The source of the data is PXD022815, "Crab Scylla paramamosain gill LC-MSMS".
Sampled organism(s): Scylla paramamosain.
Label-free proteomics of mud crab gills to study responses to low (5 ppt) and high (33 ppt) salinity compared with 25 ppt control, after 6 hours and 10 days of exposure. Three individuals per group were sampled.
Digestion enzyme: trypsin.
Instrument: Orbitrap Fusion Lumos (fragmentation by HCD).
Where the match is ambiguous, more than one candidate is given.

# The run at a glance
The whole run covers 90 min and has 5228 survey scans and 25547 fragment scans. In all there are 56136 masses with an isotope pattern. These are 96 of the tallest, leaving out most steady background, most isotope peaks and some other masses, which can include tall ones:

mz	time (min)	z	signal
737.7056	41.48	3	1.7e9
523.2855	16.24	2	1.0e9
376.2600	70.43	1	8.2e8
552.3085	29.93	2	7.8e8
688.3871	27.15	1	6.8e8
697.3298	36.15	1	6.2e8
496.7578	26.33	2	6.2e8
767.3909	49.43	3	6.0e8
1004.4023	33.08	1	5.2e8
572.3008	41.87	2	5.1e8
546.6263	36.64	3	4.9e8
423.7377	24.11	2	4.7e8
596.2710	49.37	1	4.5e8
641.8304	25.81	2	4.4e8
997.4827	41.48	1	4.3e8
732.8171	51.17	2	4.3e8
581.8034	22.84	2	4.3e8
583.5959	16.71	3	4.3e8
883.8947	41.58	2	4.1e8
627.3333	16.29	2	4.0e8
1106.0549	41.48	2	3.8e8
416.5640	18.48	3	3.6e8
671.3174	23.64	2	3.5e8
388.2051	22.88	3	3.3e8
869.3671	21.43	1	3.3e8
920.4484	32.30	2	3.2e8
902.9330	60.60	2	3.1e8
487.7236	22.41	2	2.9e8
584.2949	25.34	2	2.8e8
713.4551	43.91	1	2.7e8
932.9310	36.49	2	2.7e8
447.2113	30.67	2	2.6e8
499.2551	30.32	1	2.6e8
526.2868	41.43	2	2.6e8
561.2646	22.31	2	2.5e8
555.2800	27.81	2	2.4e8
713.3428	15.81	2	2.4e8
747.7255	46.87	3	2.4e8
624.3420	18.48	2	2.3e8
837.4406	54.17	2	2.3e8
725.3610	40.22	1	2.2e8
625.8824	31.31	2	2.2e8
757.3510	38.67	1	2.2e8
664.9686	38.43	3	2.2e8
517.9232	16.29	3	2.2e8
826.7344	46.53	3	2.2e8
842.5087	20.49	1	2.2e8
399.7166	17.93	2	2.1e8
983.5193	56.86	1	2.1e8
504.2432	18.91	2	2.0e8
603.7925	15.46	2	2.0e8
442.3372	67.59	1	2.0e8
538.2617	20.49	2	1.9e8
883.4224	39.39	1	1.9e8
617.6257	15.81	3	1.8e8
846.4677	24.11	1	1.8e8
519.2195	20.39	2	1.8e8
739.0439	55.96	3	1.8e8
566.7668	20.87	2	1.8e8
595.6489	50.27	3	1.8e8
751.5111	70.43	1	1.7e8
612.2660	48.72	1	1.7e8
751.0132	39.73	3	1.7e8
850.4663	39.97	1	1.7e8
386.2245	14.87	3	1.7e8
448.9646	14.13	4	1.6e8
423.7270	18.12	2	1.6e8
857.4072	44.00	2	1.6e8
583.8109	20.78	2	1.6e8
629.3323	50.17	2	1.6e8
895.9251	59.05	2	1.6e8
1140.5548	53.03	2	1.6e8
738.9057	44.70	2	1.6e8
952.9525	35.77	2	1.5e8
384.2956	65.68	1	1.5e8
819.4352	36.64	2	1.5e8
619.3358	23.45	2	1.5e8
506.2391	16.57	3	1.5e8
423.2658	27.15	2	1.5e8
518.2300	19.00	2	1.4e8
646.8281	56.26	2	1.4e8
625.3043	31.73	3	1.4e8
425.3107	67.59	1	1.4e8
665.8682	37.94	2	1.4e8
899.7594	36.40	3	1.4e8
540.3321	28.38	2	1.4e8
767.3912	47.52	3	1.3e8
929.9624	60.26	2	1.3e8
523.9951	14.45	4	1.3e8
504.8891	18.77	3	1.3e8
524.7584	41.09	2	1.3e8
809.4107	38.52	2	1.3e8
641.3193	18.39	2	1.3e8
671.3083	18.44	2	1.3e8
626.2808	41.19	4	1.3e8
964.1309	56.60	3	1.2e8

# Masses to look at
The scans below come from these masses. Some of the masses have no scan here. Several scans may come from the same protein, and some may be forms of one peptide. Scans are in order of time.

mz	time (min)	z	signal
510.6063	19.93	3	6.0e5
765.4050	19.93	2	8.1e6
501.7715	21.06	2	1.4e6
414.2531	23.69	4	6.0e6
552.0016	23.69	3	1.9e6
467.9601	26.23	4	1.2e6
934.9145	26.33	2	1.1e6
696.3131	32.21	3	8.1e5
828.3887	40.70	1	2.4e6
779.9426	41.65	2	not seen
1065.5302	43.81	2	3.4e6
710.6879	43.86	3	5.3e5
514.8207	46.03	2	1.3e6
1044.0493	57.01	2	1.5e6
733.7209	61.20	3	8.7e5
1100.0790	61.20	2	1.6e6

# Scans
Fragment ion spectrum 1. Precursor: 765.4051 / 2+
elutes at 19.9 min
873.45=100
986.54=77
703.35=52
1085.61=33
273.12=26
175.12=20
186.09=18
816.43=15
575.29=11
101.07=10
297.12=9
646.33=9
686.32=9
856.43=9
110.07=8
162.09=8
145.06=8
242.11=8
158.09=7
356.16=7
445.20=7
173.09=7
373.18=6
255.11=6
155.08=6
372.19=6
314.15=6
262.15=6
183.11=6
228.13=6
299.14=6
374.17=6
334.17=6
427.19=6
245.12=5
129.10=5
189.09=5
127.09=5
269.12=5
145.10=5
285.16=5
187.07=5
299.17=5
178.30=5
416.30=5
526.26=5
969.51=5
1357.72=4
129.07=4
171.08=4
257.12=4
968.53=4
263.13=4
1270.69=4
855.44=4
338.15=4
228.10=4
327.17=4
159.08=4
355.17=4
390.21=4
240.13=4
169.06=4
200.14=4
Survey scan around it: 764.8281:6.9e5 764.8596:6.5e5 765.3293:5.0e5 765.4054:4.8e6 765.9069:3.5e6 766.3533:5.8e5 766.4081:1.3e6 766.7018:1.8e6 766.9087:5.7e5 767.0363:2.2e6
Top hit: ATSGQVIGIGAGQQSR
Reliability: almost certain, 99%
Protein: Bifunctional purine biosynthesis protein ATIC (O3P69_017433, A0AAW0TWC8)
Marked peaks:
873.45=100 (y(9))
986.54=77 (y(10))
703.35=52 (y(7))
1085.61=33 (y(11))
273.12=26 (int(SGQ))
175.12=20 (y(1))
186.09=18 (int(GQ))
816.43=15 (y(8))
575.29=11 (y(5))
101.07=10 (immonium Q)
297.12=9 (?)
646.33=9 (y(6))
686.32=9 (y(7)-NH3)
856.43=9 (y(9)-NH3)
110.07=8 (?)
162.09=8 (?)
145.06=8 (int(SG))
242.11=8 (b(3)-H2O)
158.09=7 (y(1)-NH3)
356.16=7 (?)
445.20=7 (b(5))
173.09=7 (b(2))
373.18=6 (y(3)-NH3)
255.11=6 (int(SGQ-H2O))
155.08=6 (b(2)-H2O)
372.19=6 (int(SGQV))
314.15=6 (int(GQQ))
262.15=6 (y(2))
183.11=6 (?)
228.13=6 (int(QV))
299.14=6 (b(4)-H2O)
374.17=6 (int(TSGQ))
334.17=6 (?)
427.19=6 (b(5)-H2O)
245.12=5 (y(2)-NH3)
129.10=5 (?)
189.09=5 (int(TS))
127.09=5 (?)
269.12=5 (?)
145.10=5 (a(2))
285.16=5 (int(GQV))
187.07=5 (?)
299.17=5 (int(GIGA))
178.30=5 (?)
416.30=5 (?)
526.26=5 (b(6)-H2O)
969.51=5 (y(10)-NH3)
1357.72=4 (y(14))
129.07=4 (int(GA))
171.08=4 (int(TS-H2O))
257.12=4 (int(QQ))
968.53=4 (y(10)-H2O)
263.13=4 (?)
1270.69=4 (y(13))
855.44=4 (y(9)-H2O)
338.15=4 (?)
228.10=4 (?)
327.17=4 (?)
159.08=4 (?)
355.17=4 (?)
390.21=4 (y(3))
240.13=4 (?)
169.06=4 (?)
200.14=4 (int(QV-CO))

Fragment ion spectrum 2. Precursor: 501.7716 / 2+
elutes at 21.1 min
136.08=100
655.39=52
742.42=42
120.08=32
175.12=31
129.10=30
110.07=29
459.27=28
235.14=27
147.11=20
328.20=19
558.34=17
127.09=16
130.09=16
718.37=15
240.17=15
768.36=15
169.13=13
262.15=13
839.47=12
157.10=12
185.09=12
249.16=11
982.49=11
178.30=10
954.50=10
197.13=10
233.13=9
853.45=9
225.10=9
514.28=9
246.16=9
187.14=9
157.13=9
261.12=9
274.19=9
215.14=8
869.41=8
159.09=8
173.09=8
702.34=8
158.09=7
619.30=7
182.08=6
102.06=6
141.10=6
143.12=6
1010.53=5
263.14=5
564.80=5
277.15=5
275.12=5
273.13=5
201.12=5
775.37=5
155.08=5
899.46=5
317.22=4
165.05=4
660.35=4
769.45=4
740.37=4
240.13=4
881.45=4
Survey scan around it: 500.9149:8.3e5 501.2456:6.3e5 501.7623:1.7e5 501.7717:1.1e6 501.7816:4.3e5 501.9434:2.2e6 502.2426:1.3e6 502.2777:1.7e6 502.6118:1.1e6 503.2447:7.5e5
Top hit: YPSPVGINR
Reliability: almost certain, 99%
Protein: EGF-like domain-containing protein (O3P69_020382, A0AAW0TPR6)
Marked peaks:
136.08=100 (immonium Y)
655.39=52 (y(6))
742.42=42 (y(7))
120.08=32 (?)
175.12=31 (y(1))
129.10=30 (?)
110.07=29 (?)
459.27=28 (y(4))
235.14=27 (?)
147.11=20 (?)
328.20=19 (y(6)++)
558.34=17 (y(5))
127.09=16 (?)
130.09=16 (?)
718.37=15 (?)
240.17=15 (?)
768.36=15 (?)
169.13=13 (?)
262.15=13 (?)
839.47=12 (y(8))
157.10=12 (?)
185.09=12 (?)
249.16=11 (?)
982.49=11 (?)
178.30=10 (?)
954.50=10 (?)
197.13=10 (?)
233.13=9 (a(2))
853.45=9 (?)
225.10=9 (?)
514.28=9 (?)
246.16=9 (?)
187.14=9 (?)
157.13=9 (?)
261.12=9 (b(2))
274.19=9 (?)
215.14=8 (?)
869.41=8 (?)
159.09=8 (?)
173.09=8 (?)
702.34=8 (?)
158.09=7 (y(1)-NH3)
619.30=7 (?)
182.08=6 (?)
102.06=6 (?)
141.10=6 (?)
143.12=6 (?)
1010.53=5 (?)
263.14=5 (?)
564.80=5 (?)
277.15=5 (?)
275.12=5 (?)
273.13=5 (?)
201.12=5 (?)
775.37=5 (?)
155.08=5 (?)
899.46=5 (?)
317.22=4 (?)
165.05=4 (?)
660.35=4 (?)
769.45=4 (?)
740.37=4 (?)
240.13=4 (?)
881.45=4 (?)

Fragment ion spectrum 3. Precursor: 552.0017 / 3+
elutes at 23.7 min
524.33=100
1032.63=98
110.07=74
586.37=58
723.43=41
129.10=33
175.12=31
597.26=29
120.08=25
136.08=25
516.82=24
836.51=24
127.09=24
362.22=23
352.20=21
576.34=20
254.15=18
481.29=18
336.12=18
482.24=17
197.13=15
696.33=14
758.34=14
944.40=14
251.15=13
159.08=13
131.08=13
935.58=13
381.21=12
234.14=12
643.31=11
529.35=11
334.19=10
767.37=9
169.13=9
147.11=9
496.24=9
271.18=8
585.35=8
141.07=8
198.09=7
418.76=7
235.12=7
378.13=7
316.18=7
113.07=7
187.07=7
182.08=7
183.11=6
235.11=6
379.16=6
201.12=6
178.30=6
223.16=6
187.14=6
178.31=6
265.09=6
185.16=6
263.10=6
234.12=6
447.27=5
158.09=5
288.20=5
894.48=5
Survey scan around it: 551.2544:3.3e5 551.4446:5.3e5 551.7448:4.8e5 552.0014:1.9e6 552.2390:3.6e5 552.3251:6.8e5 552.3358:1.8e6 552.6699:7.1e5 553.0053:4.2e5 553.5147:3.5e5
Top hit: VK(carb)TLHPVIHGGILAR
Reliability: highly likely, 85%
Protein: Bifunctional purine biosynthesis protein ATIC (O3P69_017433, A0AAW0TWC8)
Marked peaks:
524.33=100 (?)
1032.63=98 (y(10))
110.07=74 (immonium H)
586.37=58 (y(6))
723.43=41 (y(7))
129.10=33 (?)
175.12=31 (y(1))
597.26=29 (?)
120.08=25 (?)
136.08=25 (?)
516.82=24 (y(10)++)
836.51=24 (y(8))
127.09=24 (b(2)-H2O++)
362.22=23 (y(7)++)
352.20=21 (int(TLH))
576.34=20 (?)
254.15=18 (b(2)-NH3)
481.29=18 (?)
336.12=18 (?)
482.24=17 (?)
197.13=15 (int(PV))
696.33=14 (?)
758.34=14 (?)
944.40=14 (?)
251.15=13 (int(LH))
159.08=13 (?)
131.08=13 (?)
935.58=13 (y(9))
381.21=12 (?)
234.14=12 (?)
643.31=11 (?)
529.35=11 (y(5))
334.19=10 (int(HPV))
767.37=9 (?)
169.13=9 (int(PV-CO))
147.11=9 (?)
496.24=9 (?)
271.18=8 (b(2))
585.35=8 (y(11)++)
141.07=8 (?)
198.09=7 (?)
418.76=7 (y(8)++)
235.12=7 (int(HP))
378.13=7 (?)
316.18=7 (?)
113.07=7 (?)
187.07=7 (?)
182.08=7 (?)
183.11=6 (?)
235.11=6 (?)
379.16=6 (?)
201.12=6 (?)
178.30=6 (?)
223.16=6 (int(LH-CO))
187.14=6 (?)
178.31=6 (?)
265.09=6 (?)
185.16=6 (?)
263.10=6 (?)
234.12=6 (?)
447.27=5 (int(LHPV))
158.09=5 (y(1)-NH3)
288.20=5 (?)
894.48=5 (?)

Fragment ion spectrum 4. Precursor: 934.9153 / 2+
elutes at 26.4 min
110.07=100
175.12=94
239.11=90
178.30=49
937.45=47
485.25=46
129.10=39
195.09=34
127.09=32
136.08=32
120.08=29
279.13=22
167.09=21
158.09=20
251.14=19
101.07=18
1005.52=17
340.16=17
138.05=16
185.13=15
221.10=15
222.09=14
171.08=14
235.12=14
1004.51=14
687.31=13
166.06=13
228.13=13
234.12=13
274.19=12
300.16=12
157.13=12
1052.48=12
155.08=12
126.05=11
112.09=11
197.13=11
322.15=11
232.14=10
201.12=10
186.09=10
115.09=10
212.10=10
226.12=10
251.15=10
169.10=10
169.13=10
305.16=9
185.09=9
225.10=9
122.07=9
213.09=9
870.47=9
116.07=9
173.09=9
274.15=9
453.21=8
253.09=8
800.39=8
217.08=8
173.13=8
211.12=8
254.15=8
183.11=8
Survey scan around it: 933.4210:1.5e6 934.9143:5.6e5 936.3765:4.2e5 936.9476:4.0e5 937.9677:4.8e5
Top hit: THTAQYDDHISDYFR
Reliability: almost certain, 99%
Protein: Bifunctional purine biosynthesis protein ATIC (O3P69_017433, A0AAW0TWC8)
Marked peaks:
110.07=100 (immonium H)
175.12=94 (y(1))
239.11=90 (b(2))
178.30=49 (?)
937.45=47 (y(7))
485.25=46 (y(3))
129.10=39 (?)
195.09=34 (?)
127.09=32 (?)
136.08=32 (immonium Y)
120.08=29 (immonium F)
279.13=22 (?)
167.09=21 (?)
158.09=20 (y(1)-NH3)
251.14=19 (?)
101.07=18 (immonium Q)
1005.52=17 (?)
340.16=17 (b(3))
138.05=16 (?)
185.13=15 (?)
221.10=15 (b(2)-H2O)
222.09=14 (?)
171.08=14 (?)
235.12=14 (?)
1004.51=14 (?)
687.31=13 (y(5))
166.06=13 (?)
228.13=13 (?)
234.12=13 (?)
274.19=12 (?)
300.16=12 (?)
157.13=12 (?)
1052.48=12 (y(8))
155.08=12 (int(TA-H2O))
126.05=11 (?)
112.09=11 (immonium R-NH3)
197.13=11 (?)
322.15=11 (b(3)-H2O)
232.14=10 (?)
201.12=10 (int(IS))
186.09=10 (?)
115.09=10 (?)
212.10=10 (?)
226.12=10 (?)
251.15=10 (int(HI))
169.10=10 (?)
169.13=10 (?)
305.16=9 (y(2)-NH3)
185.09=9 (?)
225.10=9 (int(DH-CO))
122.07=9 (?)
213.09=9 (?)
870.47=9 (?)
116.07=9 (?)
173.09=9 (int(TA))
274.15=9 (?)
453.21=8 (int(DHIS))
253.09=8 (int(DH))
800.39=8 (y(6))
217.08=8 (?)
173.13=8 (int(IS-CO))
211.12=8 (a(2))
254.15=8 (?)
183.11=8 (int(IS-H2O))

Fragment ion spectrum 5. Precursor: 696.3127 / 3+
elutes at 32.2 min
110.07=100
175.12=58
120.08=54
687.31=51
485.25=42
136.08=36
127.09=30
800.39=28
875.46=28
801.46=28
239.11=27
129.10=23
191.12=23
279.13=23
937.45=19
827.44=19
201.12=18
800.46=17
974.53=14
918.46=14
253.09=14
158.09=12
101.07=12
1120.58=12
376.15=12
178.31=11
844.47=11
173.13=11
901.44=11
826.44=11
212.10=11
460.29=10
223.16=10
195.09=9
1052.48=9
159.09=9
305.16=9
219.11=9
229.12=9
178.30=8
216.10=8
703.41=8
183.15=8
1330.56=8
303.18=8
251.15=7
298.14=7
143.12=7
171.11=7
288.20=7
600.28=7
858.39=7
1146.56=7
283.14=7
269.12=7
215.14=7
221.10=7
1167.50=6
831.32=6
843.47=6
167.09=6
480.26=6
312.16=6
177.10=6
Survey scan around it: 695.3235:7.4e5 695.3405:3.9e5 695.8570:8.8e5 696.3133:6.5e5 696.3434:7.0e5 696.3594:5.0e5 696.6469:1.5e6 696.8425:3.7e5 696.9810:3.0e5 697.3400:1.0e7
Compared with scan 4, this peptide measures about 218.10 Da heavier. The peaks in common include that scan's y(1), y(3), y(5), y(6), y(7) and y(8).
Top hit: AFTHTAQYDDHISDYFR
Reliability: almost certain, 99%
Protein: Bifunctional purine biosynthesis protein ATIC (O3P69_017433, A0AAW0TWC8)
Marked peaks:
110.07=100 (immonium H)
175.12=58 (y(1))
120.08=54 (immonium F)
687.31=51 (y(5))
485.25=42 (y(3))
136.08=36 (immonium Y)
127.09=30 (?)
800.39=28 (y(6))
875.46=28 (?)
801.46=28 (?)
239.11=27 (int(TH))
129.10=23 (?)
191.12=23 (a(2))
279.13=23 (?)
937.45=19 (y(7))
827.44=19 (?)
201.12=18 (int(IS))
800.46=17 (?)
974.53=14 (?)
918.46=14 (?)
253.09=14 (int(DH))
158.09=12 (y(1)-NH3)
101.07=12 (immonium Q)
1120.58=12 (?)
376.15=12 (?)
178.31=11 (?)
844.47=11 (?)
173.13=11 (int(IS-CO))
901.44=11 (?)
826.44=11 (?)
212.10=11 (?)
460.29=10 (?)
223.16=10 (int(HI-CO))
195.09=9 (?)
1052.48=9 (y(8))
159.09=9 (?)
305.16=9 (y(2)-NH3)
219.11=9 (b(2))
229.12=9 (?)
178.30=8 (?)
216.10=8 (?)
703.41=8 (?)
183.15=8 (?)
1330.56=8 (y(10))
303.18=8 (?)
251.15=7 (int(HI))
298.14=7 (?)
143.12=7 (?)
171.11=7 (?)
288.20=7 (?)
600.28=7 (y(4))
858.39=7 (?)
1146.56=7 (?)
283.14=7 (?)
269.12=7 (?)
215.14=7 (?)
221.10=7 (int(TH-H2O))
1167.50=6 (y(9))
831.32=6 (?)
843.47=6 (?)
167.09=6 (?)
480.26=6 (?)
312.16=6 (?)
177.10=6 (?)

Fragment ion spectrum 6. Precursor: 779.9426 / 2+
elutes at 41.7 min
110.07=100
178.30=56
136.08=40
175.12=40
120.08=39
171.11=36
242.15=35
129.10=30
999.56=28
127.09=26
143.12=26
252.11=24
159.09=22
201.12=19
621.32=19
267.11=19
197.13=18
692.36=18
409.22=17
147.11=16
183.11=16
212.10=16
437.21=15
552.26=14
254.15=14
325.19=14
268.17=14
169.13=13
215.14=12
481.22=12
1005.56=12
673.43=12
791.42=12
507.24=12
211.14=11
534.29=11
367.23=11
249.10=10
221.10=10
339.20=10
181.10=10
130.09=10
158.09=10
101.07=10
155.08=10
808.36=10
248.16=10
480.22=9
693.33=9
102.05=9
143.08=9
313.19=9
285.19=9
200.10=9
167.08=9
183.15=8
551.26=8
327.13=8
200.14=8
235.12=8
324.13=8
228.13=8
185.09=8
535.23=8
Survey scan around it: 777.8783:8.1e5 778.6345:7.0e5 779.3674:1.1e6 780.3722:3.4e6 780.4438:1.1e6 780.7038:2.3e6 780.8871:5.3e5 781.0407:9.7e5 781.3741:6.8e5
Top hit: GLAAAGLTLVASGGTATK
Reliability: almost certain, 99%
Protein: Bifunctional purine biosynthesis protein ATIC (O3P69_017433, A0AAW0TWC8)
Marked peaks:
110.07=100 (?)
178.30=56 (?)
136.08=40 (?)
175.12=40 (?)
120.08=39 (?)
171.11=36 (b(2))
242.15=35 (b(3))
129.10=30 (y(1)-H2O)
999.56=28 (?)
127.09=26 (?)
143.12=26 (a(2))
252.11=24 (?)
159.09=22 (?)
201.12=19 (?)
621.32=19 (y(7))
267.11=19 (?)
197.13=18 (?)
692.36=18 (y(8))
409.22=17 (?)
147.11=16 (y(1))
183.11=16 (?)
212.10=16 (?)
437.21=15 (?)
552.26=14 (?)
254.15=14 (?)
325.19=14 (?)
268.17=14 (?)
169.13=13 (?)
215.14=12 (?)
481.22=12 (?)
1005.56=12 (y(11))
673.43=12 (?)
791.42=12 (y(9))
507.24=12 (?)
211.14=11 (?)
534.29=11 (y(6))
367.23=11 (?)
249.10=10 (?)
221.10=10 (?)
339.20=10 (?)
181.10=10 (?)
130.09=10 (y(1)-NH3)
158.09=10 (?)
101.07=10 (?)
155.08=10 (?)
808.36=10 (?)
248.16=10 (y(2))
480.22=9 (?)
693.33=9 (?)
102.05=9 (?)
143.08=9 (?)
313.19=9 (b(4))
285.19=9 (a(4))
200.10=9 (?)
167.08=9 (?)
183.15=8 (?)
551.26=8 (?)
327.13=8 (?)
200.14=8 (?)
235.12=8 (?)
324.13=8 (?)
228.13=8 (?)
185.09=8 (?)
535.23=8 (?)

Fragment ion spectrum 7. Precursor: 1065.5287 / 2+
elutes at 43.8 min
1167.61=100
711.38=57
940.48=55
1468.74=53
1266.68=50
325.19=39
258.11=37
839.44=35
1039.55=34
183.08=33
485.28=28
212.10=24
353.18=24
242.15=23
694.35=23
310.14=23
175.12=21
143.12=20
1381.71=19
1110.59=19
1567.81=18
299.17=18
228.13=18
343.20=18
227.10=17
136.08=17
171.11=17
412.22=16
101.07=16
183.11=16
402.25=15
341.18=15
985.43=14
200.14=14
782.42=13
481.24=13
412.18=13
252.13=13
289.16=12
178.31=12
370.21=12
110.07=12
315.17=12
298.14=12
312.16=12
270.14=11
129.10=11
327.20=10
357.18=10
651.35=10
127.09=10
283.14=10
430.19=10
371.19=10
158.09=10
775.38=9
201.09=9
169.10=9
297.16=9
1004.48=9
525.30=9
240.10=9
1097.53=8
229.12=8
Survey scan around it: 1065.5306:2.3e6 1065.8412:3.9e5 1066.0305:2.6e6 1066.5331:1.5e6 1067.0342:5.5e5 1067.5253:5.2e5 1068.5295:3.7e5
Top hit: EAGLQVSDVGAVTGAPEM(ox)LGGR
Reliability: highly likely, 90%
Protein: Bifunctional purine biosynthesis protein ATIC (O3P69_017433, A0AAW0TWC8)
Marked peaks:
1167.61=100 (y(13)-CH4SO)
711.38=57 (y(7)-CH4SO)
940.48=55 (y(10)-CH4SO)
1468.74=53 (y(16)-CH4SO)
1266.68=50 (y(14)-CH4SO)
325.19=39 (?)
258.11=37 (b(3))
839.44=35 (y(9)-CH4SO)
1039.55=34 (y(11)-CH4SO)
183.08=33 (b(2)-H2O)
485.28=28 (y(5)-CH4SO)
212.10=24 (?)
353.18=24 (b(4)-H2O)
242.15=23 (?)
694.35=23 (?)
310.14=23 (?)
175.12=21 (y(1))
143.12=20 (?)
1381.71=19 (y(15)-CH4SO)
1110.59=19 (y(12)-CH4SO)
1567.81=18 (y(17)-CH4SO)
299.17=18 (?)
228.13=18 (?)
343.20=18 (a(4))
227.10=17 (?)
136.08=17 (?)
171.11=17 (?)
412.22=16 (?)
101.07=16 (immonium Q)
183.11=16 (?)
402.25=15 (y(4))
341.18=15 (?)
985.43=14 (?)
200.14=14 (?)
782.42=13 (y(8)-CH4SO)
481.24=13 (b(5)-H2O)
412.18=13 (?)
252.13=13 (?)
289.16=12 (y(3))
178.31=12 (?)
370.21=12 (?)
110.07=12 (?)
315.17=12 (?)
298.14=12 (?)
312.16=12 (?)
270.14=11 (?)
129.10=11 (?)
327.20=10 (?)
357.18=10 (?)
651.35=10 (?)
127.09=10 (?)
283.14=10 (?)
430.19=10 (?)
371.19=10 (b(4))
158.09=10 (y(1)-NH3)
775.38=9 (y(7))
201.09=9 (b(2))
169.10=9 (?)
297.16=9 (?)
1004.48=9 (y(10))
525.30=9 (?)
240.10=9 (b(3)-H2O)
1097.53=8 (?)
229.12=8 (?)

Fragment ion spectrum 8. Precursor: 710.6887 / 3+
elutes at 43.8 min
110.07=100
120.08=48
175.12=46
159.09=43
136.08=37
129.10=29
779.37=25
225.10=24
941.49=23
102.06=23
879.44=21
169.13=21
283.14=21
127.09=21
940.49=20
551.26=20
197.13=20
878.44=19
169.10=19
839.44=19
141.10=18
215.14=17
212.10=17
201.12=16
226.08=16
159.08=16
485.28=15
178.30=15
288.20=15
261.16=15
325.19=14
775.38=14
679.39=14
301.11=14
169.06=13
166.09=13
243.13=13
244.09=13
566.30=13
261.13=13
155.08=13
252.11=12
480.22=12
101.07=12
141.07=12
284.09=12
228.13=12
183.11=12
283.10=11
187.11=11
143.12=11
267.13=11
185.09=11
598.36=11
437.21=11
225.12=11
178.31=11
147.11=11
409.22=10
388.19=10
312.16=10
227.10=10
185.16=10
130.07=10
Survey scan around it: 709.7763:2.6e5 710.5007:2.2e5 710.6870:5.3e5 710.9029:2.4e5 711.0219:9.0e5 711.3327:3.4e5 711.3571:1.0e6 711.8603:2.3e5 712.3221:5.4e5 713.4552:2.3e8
Top hit: EAGLQVSDVGAVTGAPEM(ox)LGGR
Reliability: about even, 60%
Protein: Bifunctional purine biosynthesis protein ATIC (O3P69_017433, A0AAW0TWC8), if the peptide is right
Marked peaks:
110.07=100 (?)
120.08=48 (?)
175.12=46 (y(1))
159.09=43 (?)
136.08=37 (?)
129.10=29 (?)
779.37=25 (?)
225.10=24 (?)
941.49=23 (y(10)-CH4SO 13C)
102.06=23 (a(1))
879.44=21 (?)
169.13=21 (?)
283.14=21 (?)
127.09=21 (?)
940.49=20 (y(10)-CH4SO)
551.26=20 (?)
197.13=20 (?)
878.44=19 (?)
169.10=19 (?)
839.44=19 (y(9)-CH4SO)
141.10=18 (?)
215.14=17 (?)
212.10=17 (?)
201.12=16 (?)
226.08=16 (?)
159.08=16 (?)
485.28=15 (y(5)-CH4SO)
178.30=15 (?)
288.20=15 (?)
261.16=15 (?)
325.19=14 (?)
775.38=14 (y(7))
679.39=14 (?)
301.11=14 (?)
169.06=13 (?)
166.09=13 (?)
243.13=13 (?)
244.09=13 (?)
566.30=13 (?)
261.13=13 (?)
155.08=13 (?)
252.11=12 (?)
480.22=12 (?)
101.07=12 (immonium Q)
141.07=12 (?)
284.09=12 (?)
228.13=12 (?)
183.11=12 (?)
283.10=11 (?)
187.11=11 (?)
143.12=11 (?)
267.13=11 (?)
185.09=11 (?)
598.36=11 (?)
437.21=11 (?)
225.12=11 (?)
178.31=11 (?)
147.11=11 (?)
409.22=10 (?)
388.19=10 (y(7)++)
312.16=10 (?)
227.10=10 (?)
185.16=10 (?)
130.07=10 (?)

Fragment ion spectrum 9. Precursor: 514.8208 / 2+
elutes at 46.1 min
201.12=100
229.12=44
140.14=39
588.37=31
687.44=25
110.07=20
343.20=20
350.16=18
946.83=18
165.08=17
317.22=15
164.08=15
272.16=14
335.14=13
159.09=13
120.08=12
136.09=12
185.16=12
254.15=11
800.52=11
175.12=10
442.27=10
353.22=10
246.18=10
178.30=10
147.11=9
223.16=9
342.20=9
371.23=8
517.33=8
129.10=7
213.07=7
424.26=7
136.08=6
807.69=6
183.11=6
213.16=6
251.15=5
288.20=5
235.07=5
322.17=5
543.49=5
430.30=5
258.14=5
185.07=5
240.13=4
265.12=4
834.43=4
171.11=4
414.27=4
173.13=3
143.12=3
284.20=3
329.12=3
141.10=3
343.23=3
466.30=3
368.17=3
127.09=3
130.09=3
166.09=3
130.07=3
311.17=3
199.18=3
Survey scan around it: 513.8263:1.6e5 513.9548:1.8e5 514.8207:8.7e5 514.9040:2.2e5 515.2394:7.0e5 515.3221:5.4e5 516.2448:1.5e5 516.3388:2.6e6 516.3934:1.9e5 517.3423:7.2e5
Top hit: DLLVASIAVK
Reliability: almost certain, 99%
Protein: Bifunctional purine biosynthesis protein ATIC (O3P69_017433, A0AAW0TWC8)
Marked peaks:
201.12=100 (a(2))
229.12=44 (b(2))
140.14=39 (?)
588.37=31 (y(6))
687.44=25 (y(7))
110.07=20 (?)
343.20=20 (int(ASIA))
350.16=18 (?)
946.83=18 (?)
165.08=17 (?)
317.22=15 (y(3))
164.08=15 (?)
272.16=14 (int(ASI))
335.14=13 (?)
159.09=13 (?)
120.08=12 (?)
136.09=12 (?)
185.16=12 (?)
254.15=11 (int(ASI-H2O))
800.52=11 (y(8))
175.12=10 (?)
442.27=10 (?)
353.22=10 (?)
246.18=10 (y(2))
178.30=10 (?)
147.11=9 (y(1))
223.16=9 (?)
342.20=9 (b(3))
371.23=8 (int(LVAS))
517.33=8 (y(5))
129.10=7 (y(1)-H2O)
213.07=7 (?)
424.26=7 (?)
136.08=6 (?)
807.69=6 (?)
183.11=6 (?)
213.16=6 (?)
251.15=5 (?)
288.20=5 (?)
235.07=5 (?)
322.17=5 (?)
543.49=5 (?)
430.30=5 (y(4))
258.14=5 (int(VAS))
185.07=5 (?)
240.13=4 (int(VAS-H2O))
265.12=4 (?)
834.43=4 (?)
171.11=4 (?)
414.27=4 (?)
173.13=3 (?)
143.12=3 (?)
284.20=3 (int(LVA))
329.12=3 (?)
141.10=3 (?)
343.23=3 (?)
466.30=3 (?)
368.17=3 (?)
127.09=3 (?)
130.09=3 (y(1)-NH3)
166.09=3 (?)
130.07=3 (?)
311.17=3 (?)
199.18=3 (?)

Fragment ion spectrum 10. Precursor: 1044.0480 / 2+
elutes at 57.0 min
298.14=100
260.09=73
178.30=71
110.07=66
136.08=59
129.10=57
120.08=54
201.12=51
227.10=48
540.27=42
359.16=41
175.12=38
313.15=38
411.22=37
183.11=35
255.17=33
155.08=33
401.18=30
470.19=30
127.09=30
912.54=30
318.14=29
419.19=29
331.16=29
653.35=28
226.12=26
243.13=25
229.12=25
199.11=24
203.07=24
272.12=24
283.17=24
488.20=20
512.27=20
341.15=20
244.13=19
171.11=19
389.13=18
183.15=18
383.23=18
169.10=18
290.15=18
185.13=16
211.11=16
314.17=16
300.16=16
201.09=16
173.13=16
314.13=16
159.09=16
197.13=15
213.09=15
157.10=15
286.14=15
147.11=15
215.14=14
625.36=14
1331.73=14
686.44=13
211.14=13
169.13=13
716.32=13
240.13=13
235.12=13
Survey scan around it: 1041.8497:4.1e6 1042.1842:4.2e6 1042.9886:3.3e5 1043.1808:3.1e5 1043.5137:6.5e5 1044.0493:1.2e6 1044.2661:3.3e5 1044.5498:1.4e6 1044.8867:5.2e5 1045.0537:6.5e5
Top hit: EVSDGVVAPGYTPEALELLK
Reliability: highly likely, 90%
Protein: Bifunctional purine biosynthesis protein ATIC (O3P69_017433, A0AAW0TWC8)
Marked peaks:
298.14=100 (b(3)-H2O)
260.09=73 (?)
178.30=71 (?)
110.07=66 (?)
136.08=59 (immonium Y)
129.10=57 (y(1)-H2O)
120.08=54 (?)
201.12=51 (a(2))
227.10=48 (?)
540.27=42 (?)
359.16=41 (?)
175.12=38 (?)
313.15=38 (?)
411.22=37 (?)
183.11=35 (?)
255.17=33 (?)
155.08=33 (?)
401.18=30 (?)
470.19=30 (b(5)-H2O)
127.09=30 (?)
912.54=30 (y(8))
318.14=29 (?)
419.19=29 (?)
331.16=29 (?)
653.35=28 (?)
226.12=26 (?)
243.13=25 (?)
229.12=25 (b(2))
199.11=24 (?)
203.07=24 (?)
272.12=24 (?)
283.17=24 (?)
488.20=20 (b(5))
512.27=20 (?)
341.15=20 (?)
244.13=19 (?)
171.11=19 (?)
389.13=18 (?)
183.15=18 (?)
383.23=18 (?)
169.10=18 (?)
290.15=18 (?)
185.13=16 (?)
211.11=16 (b(2)-H2O)
314.17=16 (?)
300.16=16 (?)
201.09=16 (?)
173.13=16 (?)
314.13=16 (?)
159.09=16 (?)
197.13=15 (?)
213.09=15 (?)
157.10=15 (?)
286.14=15 (?)
147.11=15 (y(1))
215.14=14 (?)
625.36=14 (?)
1331.73=14 (?)
686.44=13 (y(6))
211.14=13 (?)
169.13=13 (?)
716.32=13 (?)
240.13=13 (?)
235.12=13 (?)

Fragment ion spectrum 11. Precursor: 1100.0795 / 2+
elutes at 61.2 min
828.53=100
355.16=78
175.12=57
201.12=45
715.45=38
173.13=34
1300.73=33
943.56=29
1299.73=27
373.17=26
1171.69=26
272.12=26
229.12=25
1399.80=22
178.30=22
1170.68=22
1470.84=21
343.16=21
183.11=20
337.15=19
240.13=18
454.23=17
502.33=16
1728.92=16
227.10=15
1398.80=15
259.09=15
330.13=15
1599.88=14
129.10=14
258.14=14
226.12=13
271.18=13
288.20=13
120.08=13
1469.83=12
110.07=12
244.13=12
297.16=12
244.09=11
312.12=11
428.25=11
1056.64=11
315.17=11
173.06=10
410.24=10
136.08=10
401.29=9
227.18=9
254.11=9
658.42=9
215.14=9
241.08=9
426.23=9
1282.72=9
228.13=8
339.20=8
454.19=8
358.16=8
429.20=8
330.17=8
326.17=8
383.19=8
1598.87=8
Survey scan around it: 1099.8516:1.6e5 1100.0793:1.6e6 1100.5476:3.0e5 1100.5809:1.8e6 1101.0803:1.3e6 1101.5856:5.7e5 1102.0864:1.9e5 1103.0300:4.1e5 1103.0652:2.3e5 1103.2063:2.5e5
Top hit: DGVTVEEAVENIDIGGVTLLR
Reliability: almost certain, 99%
Protein: Bifunctional purine biosynthesis protein ATIC (O3P69_017433, A0AAW0TWC8)
Marked peaks:
828.53=100 (y(8))
355.16=78 (b(4)-H2O)
175.12=57 (y(1))
201.12=45 (int(VT))
715.45=38 (y(7))
173.13=34 (int(VT-CO))
1300.73=33 (y(12) 13C)
943.56=29 (y(9))
1299.73=27 (y(12))
373.17=26 (b(4))
1171.69=26 (y(11) 13C)
272.12=26 (b(3))
229.12=25 (int(VE))
1399.80=22 (y(13) 13C)
178.30=22 (?)
1170.68=22 (y(11))
1470.84=21 (y(14) 13C)
343.16=21 (int(VEN))
183.11=20 (int(VT-H2O))
337.15=19 (?)
240.13=18 (int(GVT-H2O))
454.23=17 (b(5)-H2O)
502.33=16 (y(4))
1728.92=16 (?)
227.10=15 (?)
1398.80=15 (y(13))
259.09=15 (int(EE))
330.13=15 (int(EEA))
1599.88=14 (?)
129.10=14 (?)
258.14=14 (int(GVT))
226.12=13 (?)
271.18=13 (y(2)-NH3)
288.20=13 (y(2))
120.08=13 (?)
1469.83=12 (y(14))
110.07=12 (?)
244.13=12 (a(3))
297.16=12 (?)
244.09=11 (int(EN))
312.12=11 (int(EEA-H2O))
428.25=11 (?)
1056.64=11 (y(10))
315.17=11 (int(GGVT))
173.06=10 (b(2))
410.24=10 (?)
136.08=10 (?)
401.29=9 (y(3))
227.18=9 (int(LL))
254.11=9 (b(3)-H2O)
658.42=9 (y(6))
215.14=9 (int(TL))
241.08=9 (int(EE-H2O))
426.23=9 (?)
1282.72=9 (?)
228.13=8 (int(NI))
339.20=8 (?)
454.19=8 (?)
358.16=8 (int(VEE))
429.20=8 (int(VEEA))
330.17=8 (int(TVE))
326.17=8 (?)
383.19=8 (?)
1598.87=8 (y(15))

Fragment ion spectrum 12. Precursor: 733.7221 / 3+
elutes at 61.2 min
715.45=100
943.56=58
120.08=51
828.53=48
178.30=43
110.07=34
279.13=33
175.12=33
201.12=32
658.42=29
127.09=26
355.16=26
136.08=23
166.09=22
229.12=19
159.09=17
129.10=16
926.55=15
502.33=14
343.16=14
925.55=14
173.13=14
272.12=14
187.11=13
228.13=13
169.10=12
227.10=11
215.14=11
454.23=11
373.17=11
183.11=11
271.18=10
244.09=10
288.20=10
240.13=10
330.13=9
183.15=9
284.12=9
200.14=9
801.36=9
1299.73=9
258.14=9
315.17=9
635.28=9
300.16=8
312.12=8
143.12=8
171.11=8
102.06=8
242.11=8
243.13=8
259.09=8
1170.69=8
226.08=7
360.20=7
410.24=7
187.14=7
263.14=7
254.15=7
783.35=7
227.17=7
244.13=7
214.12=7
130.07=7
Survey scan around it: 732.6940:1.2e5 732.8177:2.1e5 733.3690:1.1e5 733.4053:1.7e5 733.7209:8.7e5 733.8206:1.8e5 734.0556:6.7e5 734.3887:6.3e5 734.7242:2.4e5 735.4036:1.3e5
Same neutral mass as scan 11, in a different charge state and at about the same time. The peaks in common include scan 11's y(2), y(4), y(6), y(7), y(8), y(9), y(11) and y(12).
Top hit: DGVTVEEAVENIDIGGVTLLR
Reliability: almost certain, 99%
Protein: Bifunctional purine biosynthesis protein ATIC (O3P69_017433, A0AAW0TWC8)
Marked peaks:
715.45=100 (y(7))
943.56=58 (y(9))
120.08=51 (?)
828.53=48 (y(8))
178.30=43 (?)
110.07=34 (?)
279.13=33 (?)
175.12=33 (y(1))
201.12=32 (?)
658.42=29 (y(6))
127.09=26 (?)
355.16=26 (b(4)-H2O)
136.08=23 (?)
166.09=22 (?)
229.12=19 (?)
159.09=17 (?)
129.10=16 (?)
926.55=15 (y(9)-H2O 13C)
502.33=14 (y(4))
343.16=14 (int(VEN))
925.55=14 (y(9)-H2O)
173.13=14 (?)
272.12=14 (b(3))
187.11=13 (?)
228.13=13 (int(IGG))
169.10=12 (?)
227.10=11 (?)
215.14=11 (?)
454.23=11 (b(5)-H2O)
373.17=11 (b(4))
183.11=11 (?)
271.18=10 (y(2)-NH3)
244.09=10 (?)
288.20=10 (y(2))
240.13=10 (int(GVT-H2O))
330.13=9 (int(EEA))
183.15=9 (?)
284.12=9 (?)
200.14=9 (?)
801.36=9 (b(8))
1299.73=9 (y(12))
258.14=9 (int(GVT))
315.17=9 (int(GGVT))
635.28=9 (?)
300.16=8 (int(EAV))
312.12=8 (int(EEA-H2O))
143.12=8 (?)
171.11=8 (?)
102.06=8 (immonium E)
242.11=8 (?)
243.13=8 (?)
259.09=8 (?)
1170.69=8 (y(11))
226.08=7 (?)
360.20=7 (?)
410.24=7 (?)
187.14=7 (?)
263.14=7 (?)
254.15=7 (?)
783.35=7 (b(8)-H2O)
227.17=7 (?)
244.13=7 (a(3))
214.12=7 (int(GGV))
130.07=7 (?)

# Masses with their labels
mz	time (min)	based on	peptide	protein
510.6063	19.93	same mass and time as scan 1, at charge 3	ATSGQVIGIGAGQQSR	Bifunctional purine biosynthesis protein ATIC (A0AAW0TWC8)
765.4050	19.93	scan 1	ATSGQVIGIGAGQQSR	Bifunctional purine biosynthesis protein ATIC (A0AAW0TWC8)
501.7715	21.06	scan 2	YPSPVGINR	EGF-like domain-containing protein (A0AAW0TPR6)
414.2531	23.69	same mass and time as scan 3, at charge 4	VK(carb)TLHPVIHGGILAR	Bifunctional purine biosynthesis protein ATIC (A0AAW0TWC8)
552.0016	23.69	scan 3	VK(carb)TLHPVIHGGILAR	Bifunctional purine biosynthesis protein ATIC (A0AAW0TWC8)
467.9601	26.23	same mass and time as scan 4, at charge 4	THTAQYDDHISDYFR	Bifunctional purine biosynthesis protein ATIC (A0AAW0TWC8)
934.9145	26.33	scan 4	THTAQYDDHISDYFR	Bifunctional purine biosynthesis protein ATIC (A0AAW0TWC8)
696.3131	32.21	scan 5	AFTHTAQYDDHISDYFR	Bifunctional purine biosynthesis protein ATIC (A0AAW0TWC8)
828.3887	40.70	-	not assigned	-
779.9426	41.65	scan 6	GLAAAGLTLVASGGTATK	Bifunctional purine biosynthesis protein ATIC (A0AAW0TWC8)
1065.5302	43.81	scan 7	EAGLQVSDVGAVTGAPEM(ox)LGGR	Bifunctional purine biosynthesis protein ATIC (A0AAW0TWC8)
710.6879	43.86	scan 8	EAGLQVSDVGAVTGAPEM(ox)LGGR (uncertain)	Bifunctional purine biosynthesis protein ATIC (A0AAW0TWC8), if the peptide is right
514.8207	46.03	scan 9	DLLVASIAVK	Bifunctional purine biosynthesis protein ATIC (A0AAW0TWC8)
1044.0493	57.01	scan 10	EVSDGVVAPGYTPEALELLK	Bifunctional purine biosynthesis protein ATIC (A0AAW0TWC8)
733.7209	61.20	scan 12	DGVTVEEAVENIDIGGVTLLR	Bifunctional purine biosynthesis protein ATIC (A0AAW0TWC8)
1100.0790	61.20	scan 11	DGVTVEEAVENIDIGGVTLLR	Bifunctional purine biosynthesis protein ATIC (A0AAW0TWC8)

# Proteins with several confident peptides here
- Scans 1, 3, 4, 5, 6, 7, 9, 10, 11 and 12: 9 peptides of Bifunctional purine biosynthesis protein ATIC (O3P69_017433, A0AAW0TWC8). These scans cover residues 24-41, 44-80, 115-135, 179-195, 336-355, 417-426 and 436-451 of its 592 residues. Scan 8 may belong here too.